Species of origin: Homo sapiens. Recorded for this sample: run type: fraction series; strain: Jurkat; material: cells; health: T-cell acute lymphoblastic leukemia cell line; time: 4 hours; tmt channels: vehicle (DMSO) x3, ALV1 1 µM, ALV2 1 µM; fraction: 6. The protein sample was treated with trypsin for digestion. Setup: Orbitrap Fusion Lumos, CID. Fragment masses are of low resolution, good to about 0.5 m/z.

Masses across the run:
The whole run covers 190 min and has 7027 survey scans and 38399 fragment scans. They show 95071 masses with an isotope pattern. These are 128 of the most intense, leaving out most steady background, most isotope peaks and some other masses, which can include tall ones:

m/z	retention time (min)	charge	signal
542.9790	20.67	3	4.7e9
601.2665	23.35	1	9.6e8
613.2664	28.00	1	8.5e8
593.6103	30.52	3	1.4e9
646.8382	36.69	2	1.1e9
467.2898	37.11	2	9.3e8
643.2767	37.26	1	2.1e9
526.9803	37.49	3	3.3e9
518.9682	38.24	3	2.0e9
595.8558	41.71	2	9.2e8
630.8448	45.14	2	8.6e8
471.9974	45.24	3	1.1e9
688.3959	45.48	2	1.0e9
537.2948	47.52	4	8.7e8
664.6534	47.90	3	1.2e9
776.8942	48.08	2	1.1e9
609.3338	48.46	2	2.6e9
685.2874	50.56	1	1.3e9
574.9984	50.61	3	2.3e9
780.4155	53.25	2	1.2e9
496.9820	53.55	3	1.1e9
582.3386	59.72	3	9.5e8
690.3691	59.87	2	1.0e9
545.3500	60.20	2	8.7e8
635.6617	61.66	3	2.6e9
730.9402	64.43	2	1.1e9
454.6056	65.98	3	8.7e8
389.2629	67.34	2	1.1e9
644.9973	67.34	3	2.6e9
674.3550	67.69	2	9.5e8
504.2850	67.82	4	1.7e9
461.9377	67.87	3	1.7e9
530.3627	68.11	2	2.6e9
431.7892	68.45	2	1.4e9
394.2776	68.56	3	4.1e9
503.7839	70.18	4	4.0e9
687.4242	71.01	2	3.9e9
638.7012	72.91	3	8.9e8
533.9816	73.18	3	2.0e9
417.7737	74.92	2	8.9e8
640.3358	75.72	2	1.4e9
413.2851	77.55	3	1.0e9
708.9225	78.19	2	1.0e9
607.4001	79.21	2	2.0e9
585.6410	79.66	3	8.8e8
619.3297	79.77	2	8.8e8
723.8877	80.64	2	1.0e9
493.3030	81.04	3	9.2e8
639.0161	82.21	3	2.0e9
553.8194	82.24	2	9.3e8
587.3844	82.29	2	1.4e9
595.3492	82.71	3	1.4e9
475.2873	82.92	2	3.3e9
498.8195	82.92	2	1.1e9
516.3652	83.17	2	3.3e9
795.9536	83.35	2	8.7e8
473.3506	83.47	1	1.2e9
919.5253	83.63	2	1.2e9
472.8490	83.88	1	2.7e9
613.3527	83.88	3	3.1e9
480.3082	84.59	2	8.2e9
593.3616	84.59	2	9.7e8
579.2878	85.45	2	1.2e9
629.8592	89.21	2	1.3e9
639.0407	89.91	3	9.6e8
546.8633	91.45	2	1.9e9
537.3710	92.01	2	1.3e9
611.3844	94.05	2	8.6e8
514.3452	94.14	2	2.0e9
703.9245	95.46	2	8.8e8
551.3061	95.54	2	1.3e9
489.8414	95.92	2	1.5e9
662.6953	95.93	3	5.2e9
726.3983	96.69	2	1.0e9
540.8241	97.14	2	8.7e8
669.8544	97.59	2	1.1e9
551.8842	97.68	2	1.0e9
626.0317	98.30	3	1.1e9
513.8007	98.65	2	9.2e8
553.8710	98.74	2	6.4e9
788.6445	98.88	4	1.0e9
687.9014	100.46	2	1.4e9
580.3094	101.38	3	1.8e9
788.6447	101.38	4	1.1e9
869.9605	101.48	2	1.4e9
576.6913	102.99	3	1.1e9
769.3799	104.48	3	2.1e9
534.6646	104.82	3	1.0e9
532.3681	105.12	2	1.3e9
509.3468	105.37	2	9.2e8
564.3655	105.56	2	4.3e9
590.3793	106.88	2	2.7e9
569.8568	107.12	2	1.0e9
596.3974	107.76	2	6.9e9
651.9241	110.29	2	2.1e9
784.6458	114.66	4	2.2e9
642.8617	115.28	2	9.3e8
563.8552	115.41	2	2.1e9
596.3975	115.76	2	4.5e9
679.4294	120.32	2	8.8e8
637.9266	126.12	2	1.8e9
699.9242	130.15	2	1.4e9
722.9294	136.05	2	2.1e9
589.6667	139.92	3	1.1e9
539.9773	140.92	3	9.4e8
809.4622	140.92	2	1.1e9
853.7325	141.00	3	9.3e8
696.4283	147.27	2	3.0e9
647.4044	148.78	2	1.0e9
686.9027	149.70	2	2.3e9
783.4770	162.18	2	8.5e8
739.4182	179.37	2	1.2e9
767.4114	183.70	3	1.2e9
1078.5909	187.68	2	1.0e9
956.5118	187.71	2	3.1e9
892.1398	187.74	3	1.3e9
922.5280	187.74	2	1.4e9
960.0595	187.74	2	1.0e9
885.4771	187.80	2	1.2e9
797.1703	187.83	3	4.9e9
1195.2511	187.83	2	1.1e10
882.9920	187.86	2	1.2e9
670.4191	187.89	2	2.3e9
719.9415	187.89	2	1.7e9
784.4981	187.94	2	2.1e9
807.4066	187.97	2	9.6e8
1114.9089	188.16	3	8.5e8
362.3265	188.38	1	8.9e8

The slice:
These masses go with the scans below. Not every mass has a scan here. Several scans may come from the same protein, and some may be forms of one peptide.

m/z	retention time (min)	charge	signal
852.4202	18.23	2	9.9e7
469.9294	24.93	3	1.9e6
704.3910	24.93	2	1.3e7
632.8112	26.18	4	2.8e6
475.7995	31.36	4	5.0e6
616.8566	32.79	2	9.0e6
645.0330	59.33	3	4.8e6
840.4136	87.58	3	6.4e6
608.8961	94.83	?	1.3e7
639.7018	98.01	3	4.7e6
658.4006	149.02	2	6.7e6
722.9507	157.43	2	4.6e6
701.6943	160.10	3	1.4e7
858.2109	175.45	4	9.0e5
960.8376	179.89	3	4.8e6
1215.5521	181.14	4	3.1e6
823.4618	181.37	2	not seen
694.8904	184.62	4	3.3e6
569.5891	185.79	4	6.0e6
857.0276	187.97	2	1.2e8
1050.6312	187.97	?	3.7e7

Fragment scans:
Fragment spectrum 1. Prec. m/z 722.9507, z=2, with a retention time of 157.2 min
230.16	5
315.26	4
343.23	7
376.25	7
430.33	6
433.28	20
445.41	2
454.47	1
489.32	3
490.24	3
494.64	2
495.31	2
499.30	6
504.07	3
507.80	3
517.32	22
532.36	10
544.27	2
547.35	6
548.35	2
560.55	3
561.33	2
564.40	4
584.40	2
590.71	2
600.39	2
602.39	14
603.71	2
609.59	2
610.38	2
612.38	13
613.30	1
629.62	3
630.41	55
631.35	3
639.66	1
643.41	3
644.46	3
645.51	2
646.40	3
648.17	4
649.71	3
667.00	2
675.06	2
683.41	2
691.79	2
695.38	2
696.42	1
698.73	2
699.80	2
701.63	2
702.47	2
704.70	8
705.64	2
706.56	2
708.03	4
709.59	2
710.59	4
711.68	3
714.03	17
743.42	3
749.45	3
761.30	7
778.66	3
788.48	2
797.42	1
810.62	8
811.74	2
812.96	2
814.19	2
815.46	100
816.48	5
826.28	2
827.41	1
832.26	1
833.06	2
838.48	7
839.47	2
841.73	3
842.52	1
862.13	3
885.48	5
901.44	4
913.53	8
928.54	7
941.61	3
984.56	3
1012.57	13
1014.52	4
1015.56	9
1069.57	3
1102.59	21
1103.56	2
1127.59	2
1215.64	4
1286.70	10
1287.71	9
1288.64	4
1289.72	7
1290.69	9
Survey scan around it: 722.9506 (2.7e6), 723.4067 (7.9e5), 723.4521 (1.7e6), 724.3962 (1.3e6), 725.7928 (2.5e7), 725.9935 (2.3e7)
Best hit: (+229.16)-LSSLPWVGK(+229.16)
Probability correct: 99%
Other possibilities: none in contention
Matched peaks: {"y(5)": 815.46, "b(4)": 630.41, "b(3)": 517.32, "y(8)": 1102.59, "y(2)": 433.28, "prec-H2O^2": 714.03, "a(4)": 602.39, "b(7)": 1012.57, "b(4)-H2O": 612.38, "y(3)": 532.36, "y(7)": 1015.56, "b(6)": 913.53, "b(1)": 343.23, "y(6)": 928.54, "y(1)": 376.25, "b(3)-H2O": 499.30, "b(2)": 430.33, "y(5) M+1": 816.48, "a(6)": 885.48, "a(1)": 315.26, "b(8)": 1069.57, "a(3)": 489.32, "b(4) M+1": 631.35, "a(7)": 984.56, "y(8) M+1": 1103.56, "b(4)-H2O M+1": 613.30}

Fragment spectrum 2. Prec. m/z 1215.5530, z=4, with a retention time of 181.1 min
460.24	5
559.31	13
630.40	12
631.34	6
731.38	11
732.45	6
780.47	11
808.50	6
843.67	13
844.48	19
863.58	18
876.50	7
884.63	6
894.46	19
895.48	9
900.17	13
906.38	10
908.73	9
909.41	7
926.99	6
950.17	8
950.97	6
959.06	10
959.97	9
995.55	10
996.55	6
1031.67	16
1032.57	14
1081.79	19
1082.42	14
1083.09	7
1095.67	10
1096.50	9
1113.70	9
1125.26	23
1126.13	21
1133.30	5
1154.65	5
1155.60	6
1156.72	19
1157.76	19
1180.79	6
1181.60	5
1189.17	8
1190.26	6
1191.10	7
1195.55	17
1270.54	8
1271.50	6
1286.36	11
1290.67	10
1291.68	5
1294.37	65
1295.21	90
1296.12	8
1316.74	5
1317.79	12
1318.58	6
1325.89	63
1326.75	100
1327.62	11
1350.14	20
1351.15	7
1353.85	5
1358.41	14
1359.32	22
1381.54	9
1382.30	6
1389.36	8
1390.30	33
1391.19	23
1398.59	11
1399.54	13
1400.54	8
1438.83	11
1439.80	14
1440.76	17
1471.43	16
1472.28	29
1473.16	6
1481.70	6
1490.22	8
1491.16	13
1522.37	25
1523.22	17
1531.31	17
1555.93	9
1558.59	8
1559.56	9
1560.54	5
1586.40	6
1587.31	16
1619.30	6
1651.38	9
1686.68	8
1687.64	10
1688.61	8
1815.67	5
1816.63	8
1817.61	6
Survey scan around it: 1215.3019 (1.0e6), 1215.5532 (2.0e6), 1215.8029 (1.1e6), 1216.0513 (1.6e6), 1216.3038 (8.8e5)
Best hit: unassigned

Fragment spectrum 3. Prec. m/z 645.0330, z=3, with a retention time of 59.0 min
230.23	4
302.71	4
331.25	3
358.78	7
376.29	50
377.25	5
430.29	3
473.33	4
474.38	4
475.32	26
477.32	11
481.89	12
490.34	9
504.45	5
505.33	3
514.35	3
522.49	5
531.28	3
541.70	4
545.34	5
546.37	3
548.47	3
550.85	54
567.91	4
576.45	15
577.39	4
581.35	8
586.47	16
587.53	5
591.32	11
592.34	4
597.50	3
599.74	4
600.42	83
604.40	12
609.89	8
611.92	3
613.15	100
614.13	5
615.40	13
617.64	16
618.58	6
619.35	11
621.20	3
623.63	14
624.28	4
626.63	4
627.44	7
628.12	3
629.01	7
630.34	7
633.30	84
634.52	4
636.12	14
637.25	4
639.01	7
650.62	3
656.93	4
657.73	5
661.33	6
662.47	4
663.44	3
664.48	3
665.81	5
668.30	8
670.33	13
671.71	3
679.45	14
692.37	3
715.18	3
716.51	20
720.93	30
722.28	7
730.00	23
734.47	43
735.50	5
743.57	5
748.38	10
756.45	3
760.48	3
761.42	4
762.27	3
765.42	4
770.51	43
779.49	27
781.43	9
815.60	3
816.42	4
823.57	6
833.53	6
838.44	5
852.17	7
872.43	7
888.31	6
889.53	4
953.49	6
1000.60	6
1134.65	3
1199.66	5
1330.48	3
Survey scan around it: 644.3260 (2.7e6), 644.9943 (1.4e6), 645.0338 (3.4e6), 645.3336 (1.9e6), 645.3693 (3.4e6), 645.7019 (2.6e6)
Best hit: (+229.16)-HTLSIGDM(+15.99)VTGTVK(+229.16)
Probability correct: 99%
Other possibilities: none in contention
Matched peaks: {"y(10)^2 or y(4)": 633.30, "b(9)^2": 600.42, "b(8)^2": 550.85, "y(1)": 376.29, "b(13)-H2O^2": 770.51, "y(5)": 734.47, "b(12)-H2O^2": 720.93, "b(13)^2": 779.49, "y(2)": 475.32, "b(12)^2": 730.00, "y(5)-H2O": 716.51, "y(3)": 576.45, "b(11)^2": 679.45, "y(4)-H2O": 615.40, "b(11)-H2O^2": 670.33, "y(7)-H2O^2": 481.89, "b(7)^2": 477.32, "b(9)-H2O^2": 591.32, "b(5)": 781.43, "b(3)": 581.35, "b(7)": 953.49, "y(6)": 833.53, "b(9)": 1199.66, "b(6)": 838.44, "y(1) M+1": 377.25, "y(5) M+1": 735.50, "y(3) M+1": 577.39, "y(8)^2": 548.47}

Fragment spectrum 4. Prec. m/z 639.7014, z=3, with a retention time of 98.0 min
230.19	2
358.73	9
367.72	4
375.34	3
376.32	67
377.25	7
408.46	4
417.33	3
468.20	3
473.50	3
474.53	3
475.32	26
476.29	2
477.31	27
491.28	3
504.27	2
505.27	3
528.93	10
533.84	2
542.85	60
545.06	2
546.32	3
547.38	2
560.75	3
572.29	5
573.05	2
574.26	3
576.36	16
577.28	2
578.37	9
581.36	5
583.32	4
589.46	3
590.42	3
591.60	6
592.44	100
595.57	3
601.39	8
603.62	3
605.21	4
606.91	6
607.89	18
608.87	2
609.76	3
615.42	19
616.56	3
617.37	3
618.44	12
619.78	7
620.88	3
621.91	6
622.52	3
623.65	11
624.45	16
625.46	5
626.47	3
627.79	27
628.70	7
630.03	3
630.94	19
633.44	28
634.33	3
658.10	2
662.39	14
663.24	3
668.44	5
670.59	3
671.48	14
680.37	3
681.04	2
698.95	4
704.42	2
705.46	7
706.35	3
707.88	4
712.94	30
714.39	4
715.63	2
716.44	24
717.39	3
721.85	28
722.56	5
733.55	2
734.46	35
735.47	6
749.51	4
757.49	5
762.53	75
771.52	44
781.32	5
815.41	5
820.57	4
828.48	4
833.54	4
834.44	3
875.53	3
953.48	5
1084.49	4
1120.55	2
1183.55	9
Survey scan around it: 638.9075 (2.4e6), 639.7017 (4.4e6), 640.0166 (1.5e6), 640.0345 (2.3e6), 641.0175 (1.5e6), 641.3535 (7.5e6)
Relative to scan 3, this peptide measures about 15.99 Da lighter. Shared peaks include that scan's b(3), b(7), b(7)^2, y(1), y(2), y(3), y(5) and y(6). Moved by the same mass, divided by the ion's charge: scan 3's b(8)^2 to 542.85, b(9) to 1183.55, b(9)^2 to 592.44, b(11)^2 to 671.48, b(12)^2 to 721.85.
Best hit: (+229.16)-HTLSIGDMVTGTVK(+229.16)
Probability correct: 99%
Other possibilities: none in contention
Matched peaks: {"b(9)^2": 592.44, "b(13)-H2O^2": 762.53, "y(1)": 376.32, "b(8)^2": 542.85, "b(13)^2": 771.52, "y(5)": 734.46, "b(12)-H2O^2": 712.94, "y(4)": 633.44, "b(12)^2": 721.85, "b(7)^2": 477.31, "y(2)": 475.32, "y(5)-H2O or y(12)-H2O^2": 716.44, "y(4)-H2O": 615.42, "y(3)": 576.36, "b(11)-H2O^2": 662.39, "b(11)^2": 671.48, "b(9)": 1183.55, "y(1) M+1": 377.25, "y(5) M+1": 735.47, "b(7)": 953.48, "b(4)": 668.44, "b(3)": 581.36, "b(8)": 1084.49, "y(6)": 833.54, "y(4)-H2O M+1": 616.56, "y(6) M+1": 834.44, "y(4) M+1": 634.33, "y(3) M+1": 577.28, "y(2) M+1": 476.29}

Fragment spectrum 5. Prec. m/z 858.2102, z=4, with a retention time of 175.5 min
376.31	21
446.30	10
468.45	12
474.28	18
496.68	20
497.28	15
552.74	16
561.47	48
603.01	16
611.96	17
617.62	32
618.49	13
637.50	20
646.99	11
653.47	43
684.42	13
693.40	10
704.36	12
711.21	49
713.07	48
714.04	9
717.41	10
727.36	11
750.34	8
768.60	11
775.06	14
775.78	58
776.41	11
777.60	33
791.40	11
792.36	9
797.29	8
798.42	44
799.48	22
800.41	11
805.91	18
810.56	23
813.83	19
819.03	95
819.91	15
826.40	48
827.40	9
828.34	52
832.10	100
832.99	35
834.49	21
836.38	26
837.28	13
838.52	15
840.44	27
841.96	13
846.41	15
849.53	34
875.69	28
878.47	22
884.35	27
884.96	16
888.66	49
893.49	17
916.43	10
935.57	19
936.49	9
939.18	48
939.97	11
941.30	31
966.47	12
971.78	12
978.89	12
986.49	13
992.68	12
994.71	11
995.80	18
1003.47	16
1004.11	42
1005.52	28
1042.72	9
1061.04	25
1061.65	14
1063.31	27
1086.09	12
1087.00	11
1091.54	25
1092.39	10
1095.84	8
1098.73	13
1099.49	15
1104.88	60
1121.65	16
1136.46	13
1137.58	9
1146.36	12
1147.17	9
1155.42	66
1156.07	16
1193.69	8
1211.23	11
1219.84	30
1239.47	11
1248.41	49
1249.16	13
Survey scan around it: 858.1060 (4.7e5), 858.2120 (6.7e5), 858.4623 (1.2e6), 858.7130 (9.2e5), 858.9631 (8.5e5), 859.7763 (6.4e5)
Best hit: (+229.16)-PFPINHGETSDETLLEDAIEVC(+57.02)K(+229.16)K(+229.16)
Probability correct: 99%
Other possibilities: none in contention
Matched peaks: {"y(10)^2": 832.10, "b(13)-H2O^2": 819.03, "y(16)^2 or b(19)^2": 1155.42, "y(15)^2": 1104.88, "b(13)^2": 828.34, "y(18)^2": 1248.41, "y(11)^2": 888.66, "y(8)^2": 711.21, "y(12)^2": 939.18, "b(8)^2 or y(5)^2": 561.47, "b(11)^2": 713.07, "b(5)": 798.42, "y(7)^2": 653.47, "b(12)^2": 777.60, "b(15)^2": 941.30, "y(17)^2 or b(20)^2": 1219.84, "b(16)^2": 1005.52, "b(14)^2": 884.35, "b(17)^2": 1063.31, "y(14)^2": 1061.04, "b(5) M+1": 799.48, "y(1)": 376.31, "b(6)": 935.57, "b(2)": 474.28, "b(9)^2": 611.96, "y(3)": 893.49, "y(5) or b(8)": 1121.65, "y(13)^2": 1003.47, "b(4)": 684.42, "b(18)^2": 1098.73, "b(6)^2": 468.45, "y(4) or b(7)": 992.68, "a(2)": 446.30, "b(6) M+1": 936.49}

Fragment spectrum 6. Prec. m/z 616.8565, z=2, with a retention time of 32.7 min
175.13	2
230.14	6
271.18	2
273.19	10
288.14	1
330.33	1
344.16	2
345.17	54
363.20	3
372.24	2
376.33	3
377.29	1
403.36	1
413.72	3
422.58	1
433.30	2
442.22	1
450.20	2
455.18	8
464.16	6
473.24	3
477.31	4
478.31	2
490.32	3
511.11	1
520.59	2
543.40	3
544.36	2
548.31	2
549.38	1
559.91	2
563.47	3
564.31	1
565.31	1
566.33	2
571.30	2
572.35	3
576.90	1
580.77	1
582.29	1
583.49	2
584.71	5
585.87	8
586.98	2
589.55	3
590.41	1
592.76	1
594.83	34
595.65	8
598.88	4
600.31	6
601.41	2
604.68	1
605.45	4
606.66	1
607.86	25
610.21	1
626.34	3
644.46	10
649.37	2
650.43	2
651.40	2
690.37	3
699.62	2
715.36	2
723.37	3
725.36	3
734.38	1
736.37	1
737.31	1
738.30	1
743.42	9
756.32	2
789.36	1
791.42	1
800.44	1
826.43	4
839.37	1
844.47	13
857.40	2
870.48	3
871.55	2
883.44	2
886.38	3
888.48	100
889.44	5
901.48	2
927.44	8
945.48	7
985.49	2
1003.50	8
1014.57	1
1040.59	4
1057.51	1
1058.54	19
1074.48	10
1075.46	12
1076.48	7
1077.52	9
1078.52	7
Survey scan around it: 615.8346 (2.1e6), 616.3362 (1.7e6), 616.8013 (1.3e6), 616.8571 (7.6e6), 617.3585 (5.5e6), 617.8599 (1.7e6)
Best hit: (+229.16)-DPTTVTTLR
Probability correct: 99%
Other possibilities: none in contention
Matched peaks: {"y(8)": 888.48, "b(1)": 345.17, "prec-H2O^2": 607.86, "b(8)": 1058.54, "b(6)": 844.47, "b(4)": 644.46, "b(5)": 743.42, "b(7)-H2O": 927.44, "b(7)": 945.48, "y(8) M+1": 889.44, "b(8)-H2O": 1040.59, "b(6)-H2O": 826.43, "b(5)-H2O": 725.36, "b(4)-H2O": 626.34, "y(4)": 490.32, "y(8)-H2O": 870.48, "b(3)": 543.40, "y(4)-NH3": 473.24, "y(6)": 690.37, "y(5)-NH3": 572.35, "y(3)-NH3": 372.24, "y(2)-NH3": 271.18, "y(8)-H2O M+1": 871.55}

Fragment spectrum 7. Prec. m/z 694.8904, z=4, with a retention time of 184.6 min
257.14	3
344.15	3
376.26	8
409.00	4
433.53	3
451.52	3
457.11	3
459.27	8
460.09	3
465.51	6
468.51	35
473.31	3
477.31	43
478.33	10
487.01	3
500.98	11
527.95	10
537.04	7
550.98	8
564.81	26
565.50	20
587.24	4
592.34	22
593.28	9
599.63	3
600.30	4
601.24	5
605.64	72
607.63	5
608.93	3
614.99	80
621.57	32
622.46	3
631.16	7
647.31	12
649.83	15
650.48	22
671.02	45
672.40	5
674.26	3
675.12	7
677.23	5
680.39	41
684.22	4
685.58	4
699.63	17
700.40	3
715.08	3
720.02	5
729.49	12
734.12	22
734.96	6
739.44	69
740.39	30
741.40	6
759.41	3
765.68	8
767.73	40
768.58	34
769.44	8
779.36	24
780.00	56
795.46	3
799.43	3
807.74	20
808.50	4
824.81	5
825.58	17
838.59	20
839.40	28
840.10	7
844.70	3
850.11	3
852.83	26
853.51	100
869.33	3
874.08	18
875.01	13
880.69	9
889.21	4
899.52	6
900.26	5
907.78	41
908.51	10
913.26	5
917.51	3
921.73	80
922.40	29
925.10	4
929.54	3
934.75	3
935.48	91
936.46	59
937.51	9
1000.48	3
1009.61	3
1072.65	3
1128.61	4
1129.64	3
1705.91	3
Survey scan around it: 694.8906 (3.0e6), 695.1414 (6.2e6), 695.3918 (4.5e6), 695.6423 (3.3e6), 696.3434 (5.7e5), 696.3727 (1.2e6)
Best hit: (+229.16)-RLPYGLAQIGVC(+57.02)FHPVFDTK(+229.16)
Probability correct: 99%
Other possibilities: none in contention
Matched peaks: {"y(6)": 935.48, "b(14)^2": 921.73, "b(14)^3": 614.99, "y(4)": 739.44, "y(6) M+1": 936.46, "y(2)": 477.31, "b(16)^3": 680.39, "b(18)^3": 767.73, "y(6)^2": 468.51, "b(9)^2": 621.57, "y(4) M+1": 740.39, "b(13)^2": 852.83, "b(8)^2": 564.81, "b(12)^2": 779.36, "y(3)": 592.34, "y(5)": 838.59, "b(11)^2": 699.63, "b(10)^2": 649.83, "b(17)^3": 729.49, "b(15)^3": 647.31, "b(7)^2": 500.98, "y(2) M+1": 478.33, "y(3) M+1": 593.28, "y(1)": 376.26, "y(13)^2": 889.21, "b(8)": 1128.61, "y(6)-H2O": 917.51, "b(6)": 929.54, "b(8) M+1": 1129.64, "b(5)-NH3": 799.43, "b(4)": 759.41, "y(7)": 1072.65, "y(16)^2": 1009.61}

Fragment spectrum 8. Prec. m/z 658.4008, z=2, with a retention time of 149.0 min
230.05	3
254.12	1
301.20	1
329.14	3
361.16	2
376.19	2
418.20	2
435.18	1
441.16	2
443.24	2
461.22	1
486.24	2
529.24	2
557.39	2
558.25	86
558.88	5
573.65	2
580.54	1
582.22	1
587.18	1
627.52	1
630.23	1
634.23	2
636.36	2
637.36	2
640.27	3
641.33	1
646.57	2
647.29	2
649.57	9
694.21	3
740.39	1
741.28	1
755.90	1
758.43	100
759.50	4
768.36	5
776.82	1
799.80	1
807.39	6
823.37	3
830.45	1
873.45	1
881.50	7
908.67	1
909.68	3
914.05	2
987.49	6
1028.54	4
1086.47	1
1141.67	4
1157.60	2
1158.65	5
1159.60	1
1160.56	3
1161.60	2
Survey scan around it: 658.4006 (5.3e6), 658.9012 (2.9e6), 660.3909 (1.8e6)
Best hit: (+229.16)-VNDPLIFIR
Probability correct: 99%
Other possibilities: none in contention
Matched peaks: {"y(6)": 758.43, "b(3)": 558.25, "prec-H2O^2": 649.57, "b(6)": 881.50, "y(8)": 987.49, "b(5)": 768.36, "b(8)": 1141.67, "y(6) M+1": 759.50, "b(7)": 1028.54, "b(1)": 329.14, "y(3)-NH3": 418.20, "b(2)": 443.24, "y(3)": 435.18}

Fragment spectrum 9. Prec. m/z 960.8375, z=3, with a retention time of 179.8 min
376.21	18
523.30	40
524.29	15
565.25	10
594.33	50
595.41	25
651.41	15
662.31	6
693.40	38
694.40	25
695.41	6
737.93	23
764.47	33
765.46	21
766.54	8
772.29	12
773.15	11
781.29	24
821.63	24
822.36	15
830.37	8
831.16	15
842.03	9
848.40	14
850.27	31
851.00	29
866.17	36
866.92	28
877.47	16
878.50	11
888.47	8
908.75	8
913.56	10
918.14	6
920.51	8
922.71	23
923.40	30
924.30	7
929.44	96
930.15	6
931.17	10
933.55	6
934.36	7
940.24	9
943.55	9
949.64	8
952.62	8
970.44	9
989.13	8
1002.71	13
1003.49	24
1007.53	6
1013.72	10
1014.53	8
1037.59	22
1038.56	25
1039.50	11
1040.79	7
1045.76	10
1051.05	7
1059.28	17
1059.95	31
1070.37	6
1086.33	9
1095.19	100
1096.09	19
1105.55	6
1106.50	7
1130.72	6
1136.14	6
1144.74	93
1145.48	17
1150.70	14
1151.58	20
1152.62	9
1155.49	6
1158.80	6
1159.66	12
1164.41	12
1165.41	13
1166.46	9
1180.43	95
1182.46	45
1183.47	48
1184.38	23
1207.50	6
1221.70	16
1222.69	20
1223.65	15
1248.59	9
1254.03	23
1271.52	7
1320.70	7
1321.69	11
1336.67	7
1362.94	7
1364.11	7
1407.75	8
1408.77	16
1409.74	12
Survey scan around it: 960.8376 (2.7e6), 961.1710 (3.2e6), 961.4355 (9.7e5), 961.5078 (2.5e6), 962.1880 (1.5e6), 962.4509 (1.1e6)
Best hit: (+229.16)-YGDESSNSLPGHSVALC(+57.02)LAVAFK(+229.16)
Probability correct: 99%
Other possibilities: none in contention
Matched peaks: {"y(3)": 594.33, "b(9)": 1182.46, "y(2)": 523.30, "y(4)": 693.40, "b(15)^2": 866.17, "y(5)": 764.47, "y(14)^2": 850.27, "y(3) M+1": 595.41, "b(5)": 781.29, "b(16)^2": 922.71, "y(7)": 1037.59, "y(5) M+1": 765.46, "y(1)": 376.21, "b(18)^2": 1059.28, "y(9)": 1221.70, "y(6)": 877.47, "y(2) M+1": 524.29, "y(8)": 1150.70, "b(17)^2": 1002.71, "y(6) M+1": 878.50, "b(16)-H2O^2": 913.56, "b(3)": 565.25, "b(14)^2 or y(22)^3": 830.37, "y(11)": 1407.75, "b(11)": 1336.67, "y(10)": 1320.70, "y(20)^2": 1158.80, "y(17)^2": 1007.53}

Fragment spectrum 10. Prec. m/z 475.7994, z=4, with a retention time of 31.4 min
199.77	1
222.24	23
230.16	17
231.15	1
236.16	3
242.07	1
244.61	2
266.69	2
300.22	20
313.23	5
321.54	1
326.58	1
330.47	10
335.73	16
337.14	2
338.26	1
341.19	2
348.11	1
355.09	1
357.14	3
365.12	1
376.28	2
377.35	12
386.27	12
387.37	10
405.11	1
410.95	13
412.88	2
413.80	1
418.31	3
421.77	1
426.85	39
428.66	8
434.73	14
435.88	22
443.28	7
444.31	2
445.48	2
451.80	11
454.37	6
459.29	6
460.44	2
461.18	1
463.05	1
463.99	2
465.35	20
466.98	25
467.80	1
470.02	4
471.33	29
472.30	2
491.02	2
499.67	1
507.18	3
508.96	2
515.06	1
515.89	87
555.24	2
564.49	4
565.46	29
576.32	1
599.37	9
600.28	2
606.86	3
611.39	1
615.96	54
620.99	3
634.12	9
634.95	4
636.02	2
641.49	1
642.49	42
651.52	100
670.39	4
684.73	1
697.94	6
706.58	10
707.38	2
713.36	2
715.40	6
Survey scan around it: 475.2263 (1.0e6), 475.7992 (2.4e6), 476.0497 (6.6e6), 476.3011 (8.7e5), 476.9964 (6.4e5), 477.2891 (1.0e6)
Best hit: K(+229.16)LQATVQELQK(+229.16)R
Probability correct: 98%
Other possibilities: none in contention
Matched peaks: {"y(9)^2": 651.52, "y(6)^2": 515.89, "y(8)^2": 615.96, "b(6)-H2O^2": 426.85, "b(2)": 471.33, "y(7)^2": 565.46, "b(6)^2": 435.88, "b(3)^2": 300.22, "b(4)^2": 335.73, "y(9)^3": 434.73, "y(7)^3 or b(5)-H2O^2": 377.35, "b(5)^2": 386.27, "y(5)^2": 451.80, "y(10)-H2O^2": 706.58, "b(3)": 599.37, "a(2)": 443.28, "y(10)^2": 715.40, "b(2)-NH3": 454.37, "b(4)": 670.39, "b(8)^2": 564.49, "b(9)^2": 620.99, "b(2) M+1": 472.30, "b(3) M+1": 600.28}

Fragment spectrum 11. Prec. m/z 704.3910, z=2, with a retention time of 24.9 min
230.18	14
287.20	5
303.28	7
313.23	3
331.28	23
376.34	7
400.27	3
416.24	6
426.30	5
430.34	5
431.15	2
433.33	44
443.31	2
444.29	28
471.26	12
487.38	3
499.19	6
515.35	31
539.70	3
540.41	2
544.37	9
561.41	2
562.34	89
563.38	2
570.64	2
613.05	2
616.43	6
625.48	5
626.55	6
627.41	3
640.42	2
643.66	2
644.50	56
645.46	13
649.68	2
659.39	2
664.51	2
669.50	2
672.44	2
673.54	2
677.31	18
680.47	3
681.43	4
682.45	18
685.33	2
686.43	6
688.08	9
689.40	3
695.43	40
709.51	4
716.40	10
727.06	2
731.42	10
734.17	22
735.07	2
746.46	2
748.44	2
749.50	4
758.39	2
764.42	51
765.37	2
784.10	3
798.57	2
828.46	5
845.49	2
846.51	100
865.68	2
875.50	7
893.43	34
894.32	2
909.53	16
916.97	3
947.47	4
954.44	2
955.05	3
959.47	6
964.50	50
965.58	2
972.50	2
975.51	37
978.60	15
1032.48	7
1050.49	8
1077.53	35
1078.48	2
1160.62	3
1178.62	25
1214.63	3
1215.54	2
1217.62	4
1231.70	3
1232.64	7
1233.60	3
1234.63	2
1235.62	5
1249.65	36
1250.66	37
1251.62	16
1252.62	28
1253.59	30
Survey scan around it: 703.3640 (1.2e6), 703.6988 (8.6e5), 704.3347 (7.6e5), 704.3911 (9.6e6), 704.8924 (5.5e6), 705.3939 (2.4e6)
Best hit: (+229.16)-TLAESDEGK(+229.16)
Probability correct: 99%
Other possibilities: none in contention
Matched peaks: {"b(6)": 846.51, "y(3)": 562.34, "b(4)": 644.50, "y(5)": 764.42, "y(7)": 964.50, "y(2)": 433.33, "prec-H2O^2": 695.43, "b(7)": 975.51, "y(8)": 1077.53, "y(6)": 893.43, "b(3)": 515.35, "b(2)": 444.29, "b(1)": 331.28, "y(4)": 677.31, "b(4) M+1": 645.46, "b(5)": 731.42, "y(3)-H2O": 544.37, "y(1)": 376.34, "y(6)-H2O": 875.50, "a(1)": 303.28, "b(8)": 1032.48, "a(4)": 616.43, "b(6)-H2O": 828.46, "b(2)-H2O": 426.30, "a(3)": 487.38, "y(5) M+1": 765.37, "y(5)-H2O": 746.46, "y(7) M+1": 965.58, "y(4)-H2O": 659.39, "y(6) M+1": 894.32, "y(8) M+1": 1078.48, "y(3) M+1": 563.38}

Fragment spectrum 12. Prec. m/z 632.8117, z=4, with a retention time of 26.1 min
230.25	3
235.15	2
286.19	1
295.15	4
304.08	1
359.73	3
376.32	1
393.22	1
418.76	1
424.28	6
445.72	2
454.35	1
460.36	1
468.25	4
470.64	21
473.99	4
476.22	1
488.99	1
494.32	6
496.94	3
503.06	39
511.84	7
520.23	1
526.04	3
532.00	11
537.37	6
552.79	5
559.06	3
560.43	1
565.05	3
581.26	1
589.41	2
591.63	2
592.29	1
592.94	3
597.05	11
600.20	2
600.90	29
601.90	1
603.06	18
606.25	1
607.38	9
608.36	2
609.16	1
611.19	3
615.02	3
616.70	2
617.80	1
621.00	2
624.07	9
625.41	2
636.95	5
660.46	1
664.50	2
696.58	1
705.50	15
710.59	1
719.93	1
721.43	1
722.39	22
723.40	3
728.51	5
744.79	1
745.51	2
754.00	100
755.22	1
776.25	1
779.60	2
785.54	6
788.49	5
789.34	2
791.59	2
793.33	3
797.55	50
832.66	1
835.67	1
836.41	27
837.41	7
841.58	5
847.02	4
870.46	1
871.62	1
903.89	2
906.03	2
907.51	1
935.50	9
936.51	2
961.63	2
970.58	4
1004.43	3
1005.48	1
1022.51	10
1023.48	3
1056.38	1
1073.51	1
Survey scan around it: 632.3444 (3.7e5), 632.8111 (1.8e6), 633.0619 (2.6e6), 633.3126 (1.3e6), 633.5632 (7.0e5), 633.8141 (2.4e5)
Best hit: (+229.16)-YTIDNVSPHAQPEEEERER
Probability correct: 99%
Other possibilities: none in contention
Matched peaks: {"y(12)^2": 754.00, "y(13)^2": 797.55, "y(12)^3": 503.06, "b(5)": 836.41, "b(4)": 722.39, "y(11)^3": 470.64, "y(15)^3": 603.06, "y(11)^2": 705.50, "y(15)-H2O^3": 597.05, "y(13)^3": 532.00, "b(7)": 1022.51, "b(6)": 935.50, "b(3)": 607.38, "b(5) M+1": 837.41, "y(6)^2": 424.28, "b(2)": 494.32, "y(8)^2": 537.37, "b(11)^2": 728.51, "y(10)^2": 636.95, "b(13)^2": 841.58, "b(15)^2": 970.58, "y(14)^2": 847.02, "b(4) M+1": 723.40, "b(7) M+1": 1023.48, "b(7)-H2O": 1004.43, "y(5)^2": 359.73, "b(14)^2": 906.03, "b(6) M+1": 936.51, "b(3) M+1": 608.36, "b(7)-H2O M+1": 1005.48}

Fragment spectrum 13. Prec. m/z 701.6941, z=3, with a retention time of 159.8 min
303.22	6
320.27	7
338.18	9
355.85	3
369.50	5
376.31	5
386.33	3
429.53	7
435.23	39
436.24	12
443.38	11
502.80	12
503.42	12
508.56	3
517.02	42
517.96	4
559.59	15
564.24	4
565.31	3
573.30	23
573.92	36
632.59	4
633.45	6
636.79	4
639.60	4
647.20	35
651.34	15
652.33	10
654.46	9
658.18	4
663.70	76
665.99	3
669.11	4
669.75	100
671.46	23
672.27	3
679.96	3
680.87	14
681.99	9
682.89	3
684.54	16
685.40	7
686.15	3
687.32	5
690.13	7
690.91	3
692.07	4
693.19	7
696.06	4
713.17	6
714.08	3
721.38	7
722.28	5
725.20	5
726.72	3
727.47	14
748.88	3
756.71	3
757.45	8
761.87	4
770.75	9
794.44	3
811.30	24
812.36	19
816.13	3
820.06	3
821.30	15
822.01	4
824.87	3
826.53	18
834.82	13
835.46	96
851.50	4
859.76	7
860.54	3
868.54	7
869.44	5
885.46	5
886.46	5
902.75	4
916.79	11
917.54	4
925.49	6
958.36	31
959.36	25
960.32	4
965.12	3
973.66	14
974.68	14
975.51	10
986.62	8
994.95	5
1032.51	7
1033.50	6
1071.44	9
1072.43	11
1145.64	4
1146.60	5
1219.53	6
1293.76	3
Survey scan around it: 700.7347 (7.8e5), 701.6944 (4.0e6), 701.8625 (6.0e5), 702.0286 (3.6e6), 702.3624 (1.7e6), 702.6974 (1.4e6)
Best hit: (+229.16)-RPPSAFFLFC(+57.02)SEYRP
Probability correct: 99%
Other possibilities: none in contention
Matched peaks: {"b(14)^3": 663.70, "b(7)^2": 517.02, "y(3)": 435.23, "b(9)^2": 647.20, "y(7)": 958.36, "y(6)": 811.30, "b(8)^2": 573.30, "y(5)": 651.34, "b(12)^2": 834.82, "y(3) M+1": 436.24, "b(6)^2": 443.38, "b(13)^2": 916.79, "y(8)": 1071.44, "b(11)^2": 770.75, "b(7)": 1032.51, "b(7) M+1": 1033.50, "b(6)": 885.46, "b(8)": 1145.64, "y(4)": 564.24, "b(1)": 386.33}

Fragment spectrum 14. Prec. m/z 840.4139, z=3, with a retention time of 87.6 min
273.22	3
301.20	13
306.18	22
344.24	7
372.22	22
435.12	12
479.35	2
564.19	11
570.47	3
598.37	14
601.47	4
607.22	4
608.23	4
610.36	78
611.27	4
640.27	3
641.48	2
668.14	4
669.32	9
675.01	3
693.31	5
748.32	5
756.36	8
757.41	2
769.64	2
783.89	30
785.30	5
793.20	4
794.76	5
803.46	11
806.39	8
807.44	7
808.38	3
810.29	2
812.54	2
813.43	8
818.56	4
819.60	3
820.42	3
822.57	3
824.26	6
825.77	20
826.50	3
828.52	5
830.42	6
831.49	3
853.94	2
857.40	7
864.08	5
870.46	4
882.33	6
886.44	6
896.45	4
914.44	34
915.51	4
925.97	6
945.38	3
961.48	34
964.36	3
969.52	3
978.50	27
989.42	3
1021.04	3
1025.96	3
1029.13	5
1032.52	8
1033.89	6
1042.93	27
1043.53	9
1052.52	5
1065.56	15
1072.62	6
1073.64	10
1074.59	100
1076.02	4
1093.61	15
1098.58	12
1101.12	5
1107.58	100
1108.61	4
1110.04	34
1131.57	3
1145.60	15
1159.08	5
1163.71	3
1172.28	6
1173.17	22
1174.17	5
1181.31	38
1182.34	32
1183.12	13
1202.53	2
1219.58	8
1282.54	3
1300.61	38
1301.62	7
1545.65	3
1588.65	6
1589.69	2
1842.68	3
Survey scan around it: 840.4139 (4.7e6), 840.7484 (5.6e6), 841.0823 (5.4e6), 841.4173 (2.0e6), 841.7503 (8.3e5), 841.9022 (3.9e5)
Best hit: (+229.16)-AAPEASGTPSSDAVSRLEEEMR
Probability correct: 99%
Other possibilities: none in contention
Matched peaks: {"b(20)^2": 1107.58, "y(20)^2": 1074.59, "y(10)^2": 610.36, "b(12)": 1300.61, "y(21)^2": 1110.04, "b(8)": 914.44, "y(18)^2": 961.48, "b(19)^2": 1042.93, "b(18)^2": 978.50, "b(2)": 372.22, "y(2)": 306.18, "b(21)^2": 1173.17, "y(20)-H2O^2": 1065.56, "b(4)": 598.37, "b(1)": 301.20, "y(3)": 435.12, "b(10)": 1098.58, "y(4)": 564.19, "y(14)^2": 803.46, "b(5)": 669.32, "y(10)": 1219.58, "y(8)-NH3": 1032.52, "y(6)": 806.39, "b(6)": 756.36, "b(7)": 813.43, "b(12) M+1": 1301.62, "b(16)^2": 857.40, "a(2)": 344.24, "y(16)^2": 882.33, "y(17)^2": 925.97, "a(8)": 886.44, "y(5)": 693.31, "b(8)-H2O": 896.45, "b(8) M+1": 915.51, "b(18)-H2O^2": 969.52, "a(1)": 273.22, "y(19)^2": 1025.96, "y(9)-NH3": 1131.57, "y(10)-NH3": 1202.53, "b(6) M+1": 757.41, "y(15)^2": 853.94}

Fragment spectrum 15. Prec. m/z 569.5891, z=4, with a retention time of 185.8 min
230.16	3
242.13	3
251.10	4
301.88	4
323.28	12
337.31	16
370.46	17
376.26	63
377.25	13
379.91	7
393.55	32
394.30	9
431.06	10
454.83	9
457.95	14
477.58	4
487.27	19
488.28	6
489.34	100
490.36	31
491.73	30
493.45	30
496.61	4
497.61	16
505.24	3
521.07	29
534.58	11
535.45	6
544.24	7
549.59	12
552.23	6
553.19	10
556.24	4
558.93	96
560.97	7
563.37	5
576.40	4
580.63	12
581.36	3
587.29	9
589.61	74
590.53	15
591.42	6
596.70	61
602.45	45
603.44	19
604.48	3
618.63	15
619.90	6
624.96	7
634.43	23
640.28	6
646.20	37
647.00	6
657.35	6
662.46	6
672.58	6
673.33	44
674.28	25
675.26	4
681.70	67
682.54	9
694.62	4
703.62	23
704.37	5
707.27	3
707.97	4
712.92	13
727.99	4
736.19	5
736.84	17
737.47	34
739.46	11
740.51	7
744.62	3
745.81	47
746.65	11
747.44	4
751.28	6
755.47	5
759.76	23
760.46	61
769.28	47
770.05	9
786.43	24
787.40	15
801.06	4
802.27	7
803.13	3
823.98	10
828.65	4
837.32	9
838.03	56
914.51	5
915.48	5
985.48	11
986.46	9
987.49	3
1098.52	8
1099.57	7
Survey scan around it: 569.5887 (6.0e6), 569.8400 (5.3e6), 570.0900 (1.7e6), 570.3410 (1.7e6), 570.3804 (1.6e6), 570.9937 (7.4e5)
Best hit: (+229.16)-QEWIQAIHSTIHLLK(+229.16)
Probability correct: 99%
Other possibilities: none in contention
Matched peaks: {"y(2)": 489.34, "b(12)^3": 558.93, "y(8)^2": 589.61, "y(10)^2": 681.70, "y(1)": 376.26, "y(11)^2": 745.81, "b(11)^2": 769.28, "y(3)": 602.45, "b(3)": 673.33, "y(9)^2": 646.20, "y(8)^3": 393.55, "y(2) M+1": 490.36, "y(7)^2": 521.07, "b(3) M+1": 674.28, "b(4)": 786.43, "b(2)": 487.27, "y(3) M+1": 603.44, "y(4)^2": 370.46, "b(3)^2": 337.31, "y(11)^3": 497.61, "b(4) M+1": 787.40, "b(8)^2": 618.63, "y(1) M+1": 377.25, "b(6)": 985.48, "y(4)": 739.46, "y(9)^3": 431.06, "b(12)^2": 837.32, "y(10)^3": 454.83, "b(7)": 1098.52, "b(2) M+1": 488.28, "b(5)": 914.51}

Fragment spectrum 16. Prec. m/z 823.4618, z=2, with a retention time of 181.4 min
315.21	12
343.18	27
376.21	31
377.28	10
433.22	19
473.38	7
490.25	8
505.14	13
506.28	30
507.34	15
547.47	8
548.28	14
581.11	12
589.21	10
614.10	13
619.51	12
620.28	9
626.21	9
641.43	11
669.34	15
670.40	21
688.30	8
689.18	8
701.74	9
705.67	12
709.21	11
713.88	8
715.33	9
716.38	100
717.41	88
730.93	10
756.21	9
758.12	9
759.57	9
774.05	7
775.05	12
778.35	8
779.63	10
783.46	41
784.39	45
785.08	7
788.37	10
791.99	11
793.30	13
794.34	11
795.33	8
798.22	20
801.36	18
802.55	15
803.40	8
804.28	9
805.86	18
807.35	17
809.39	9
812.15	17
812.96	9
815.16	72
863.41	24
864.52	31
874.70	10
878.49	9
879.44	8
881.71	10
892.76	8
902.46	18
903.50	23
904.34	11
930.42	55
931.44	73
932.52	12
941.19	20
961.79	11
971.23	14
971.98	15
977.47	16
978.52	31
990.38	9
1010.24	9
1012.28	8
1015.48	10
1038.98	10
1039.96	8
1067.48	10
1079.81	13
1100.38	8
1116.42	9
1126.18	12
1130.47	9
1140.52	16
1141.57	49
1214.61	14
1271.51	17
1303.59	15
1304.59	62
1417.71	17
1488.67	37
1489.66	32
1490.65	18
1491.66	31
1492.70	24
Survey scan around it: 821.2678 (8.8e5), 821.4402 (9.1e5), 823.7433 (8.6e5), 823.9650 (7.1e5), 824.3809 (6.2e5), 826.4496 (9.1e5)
Best hit: (+229.16)-LYYNFPWGK(+229.16)
Probability correct: 99%
Other possibilities: none in contention
Matched peaks: {"y(4)": 716.38, "b(5)": 930.42, "b(4)": 783.46, "y(1)": 376.21, "b(2)": 506.28, "b(1)": 343.18, "y(5)": 863.41, "y(2)": 433.22, "a(5)": 902.46, "y(7)": 1140.52, "y(6)": 977.47, "y(8)": 1303.59, "b(3)": 669.34, "a(1)": 315.21, "y(1) M+1": 377.28}

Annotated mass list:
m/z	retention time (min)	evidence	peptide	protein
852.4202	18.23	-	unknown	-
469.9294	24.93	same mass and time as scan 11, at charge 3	(+229.16)-TLAESDEGK(+229.16)	NCBP1
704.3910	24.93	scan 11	(+229.16)-TLAESDEGK(+229.16)	NCBP1
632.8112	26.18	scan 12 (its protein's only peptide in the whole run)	(+229.16)-YTIDNVSPHAQPEEEERER	MKS1 (rests on one peptide)
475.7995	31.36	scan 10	K(+229.16)LQATVQELQK(+229.16)R	CORO1A
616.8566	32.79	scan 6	(+229.16)-DPTTVTTLR	PPP2R2A
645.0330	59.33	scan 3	(+229.16)-HTLSIGDM(+15.99)VTGTVK(+229.16)	PDCD11
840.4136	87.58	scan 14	(+229.16)-AAPEASGTPSSDAVSRLEEEMR	CORO1A
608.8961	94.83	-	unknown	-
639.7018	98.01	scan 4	(+229.16)-HTLSIGDMVTGTVK(+229.16)	PDCD11
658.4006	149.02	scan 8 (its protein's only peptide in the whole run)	(+229.16)-VNDPLIFIR	NABP1 (rests on one peptide)
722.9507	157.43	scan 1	(+229.16)-LSSLPWVGK(+229.16)	NCBP1
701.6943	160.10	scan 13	(+229.16)-RPPSAFFLFC(+57.02)SEYRP	HMGB1
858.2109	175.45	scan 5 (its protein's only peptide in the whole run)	(+229.16)-PFPINHGETSDETLLEDAIEVC(+57.02)K(+229.16)K(+229.16)	UCHL3 (rests on one peptide)
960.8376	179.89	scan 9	(+229.16)-YGDESSNSLPGHSVALC(+57.02)LAVAFK(+229.16)	NCBP1
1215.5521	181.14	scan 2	unknown	-
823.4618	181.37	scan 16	(+229.16)-LYYNFPWGK(+229.16)	POLG2
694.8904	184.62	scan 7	(+229.16)-RLPYGLAQIGVC(+57.02)FHPVFDTK(+229.16)	POLG2
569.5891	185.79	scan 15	(+229.16)-QEWIQAIHSTIHLLK(+229.16)	SWAP70
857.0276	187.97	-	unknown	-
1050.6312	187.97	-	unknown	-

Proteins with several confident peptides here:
- Scans 1, 9 and 11: 3 peptides of Nuclear cap-binding protein subunit 1 (NCBP1, Q09161). These scans cover residues 174-182, 487-509 and 575-583 of its 790 residues.
- Scans 7 and 16: 2 peptides of DNA polymerase subunit gamma-2 (POLG2, Q9UHN1). These scans cover residues 203-222 and 289-297 of its 485 residues.
- Scans 10 and 14: 2 peptides of Coronin-1A (CORO1A, P31146). These scans cover residues 417-450 of its 461 residues.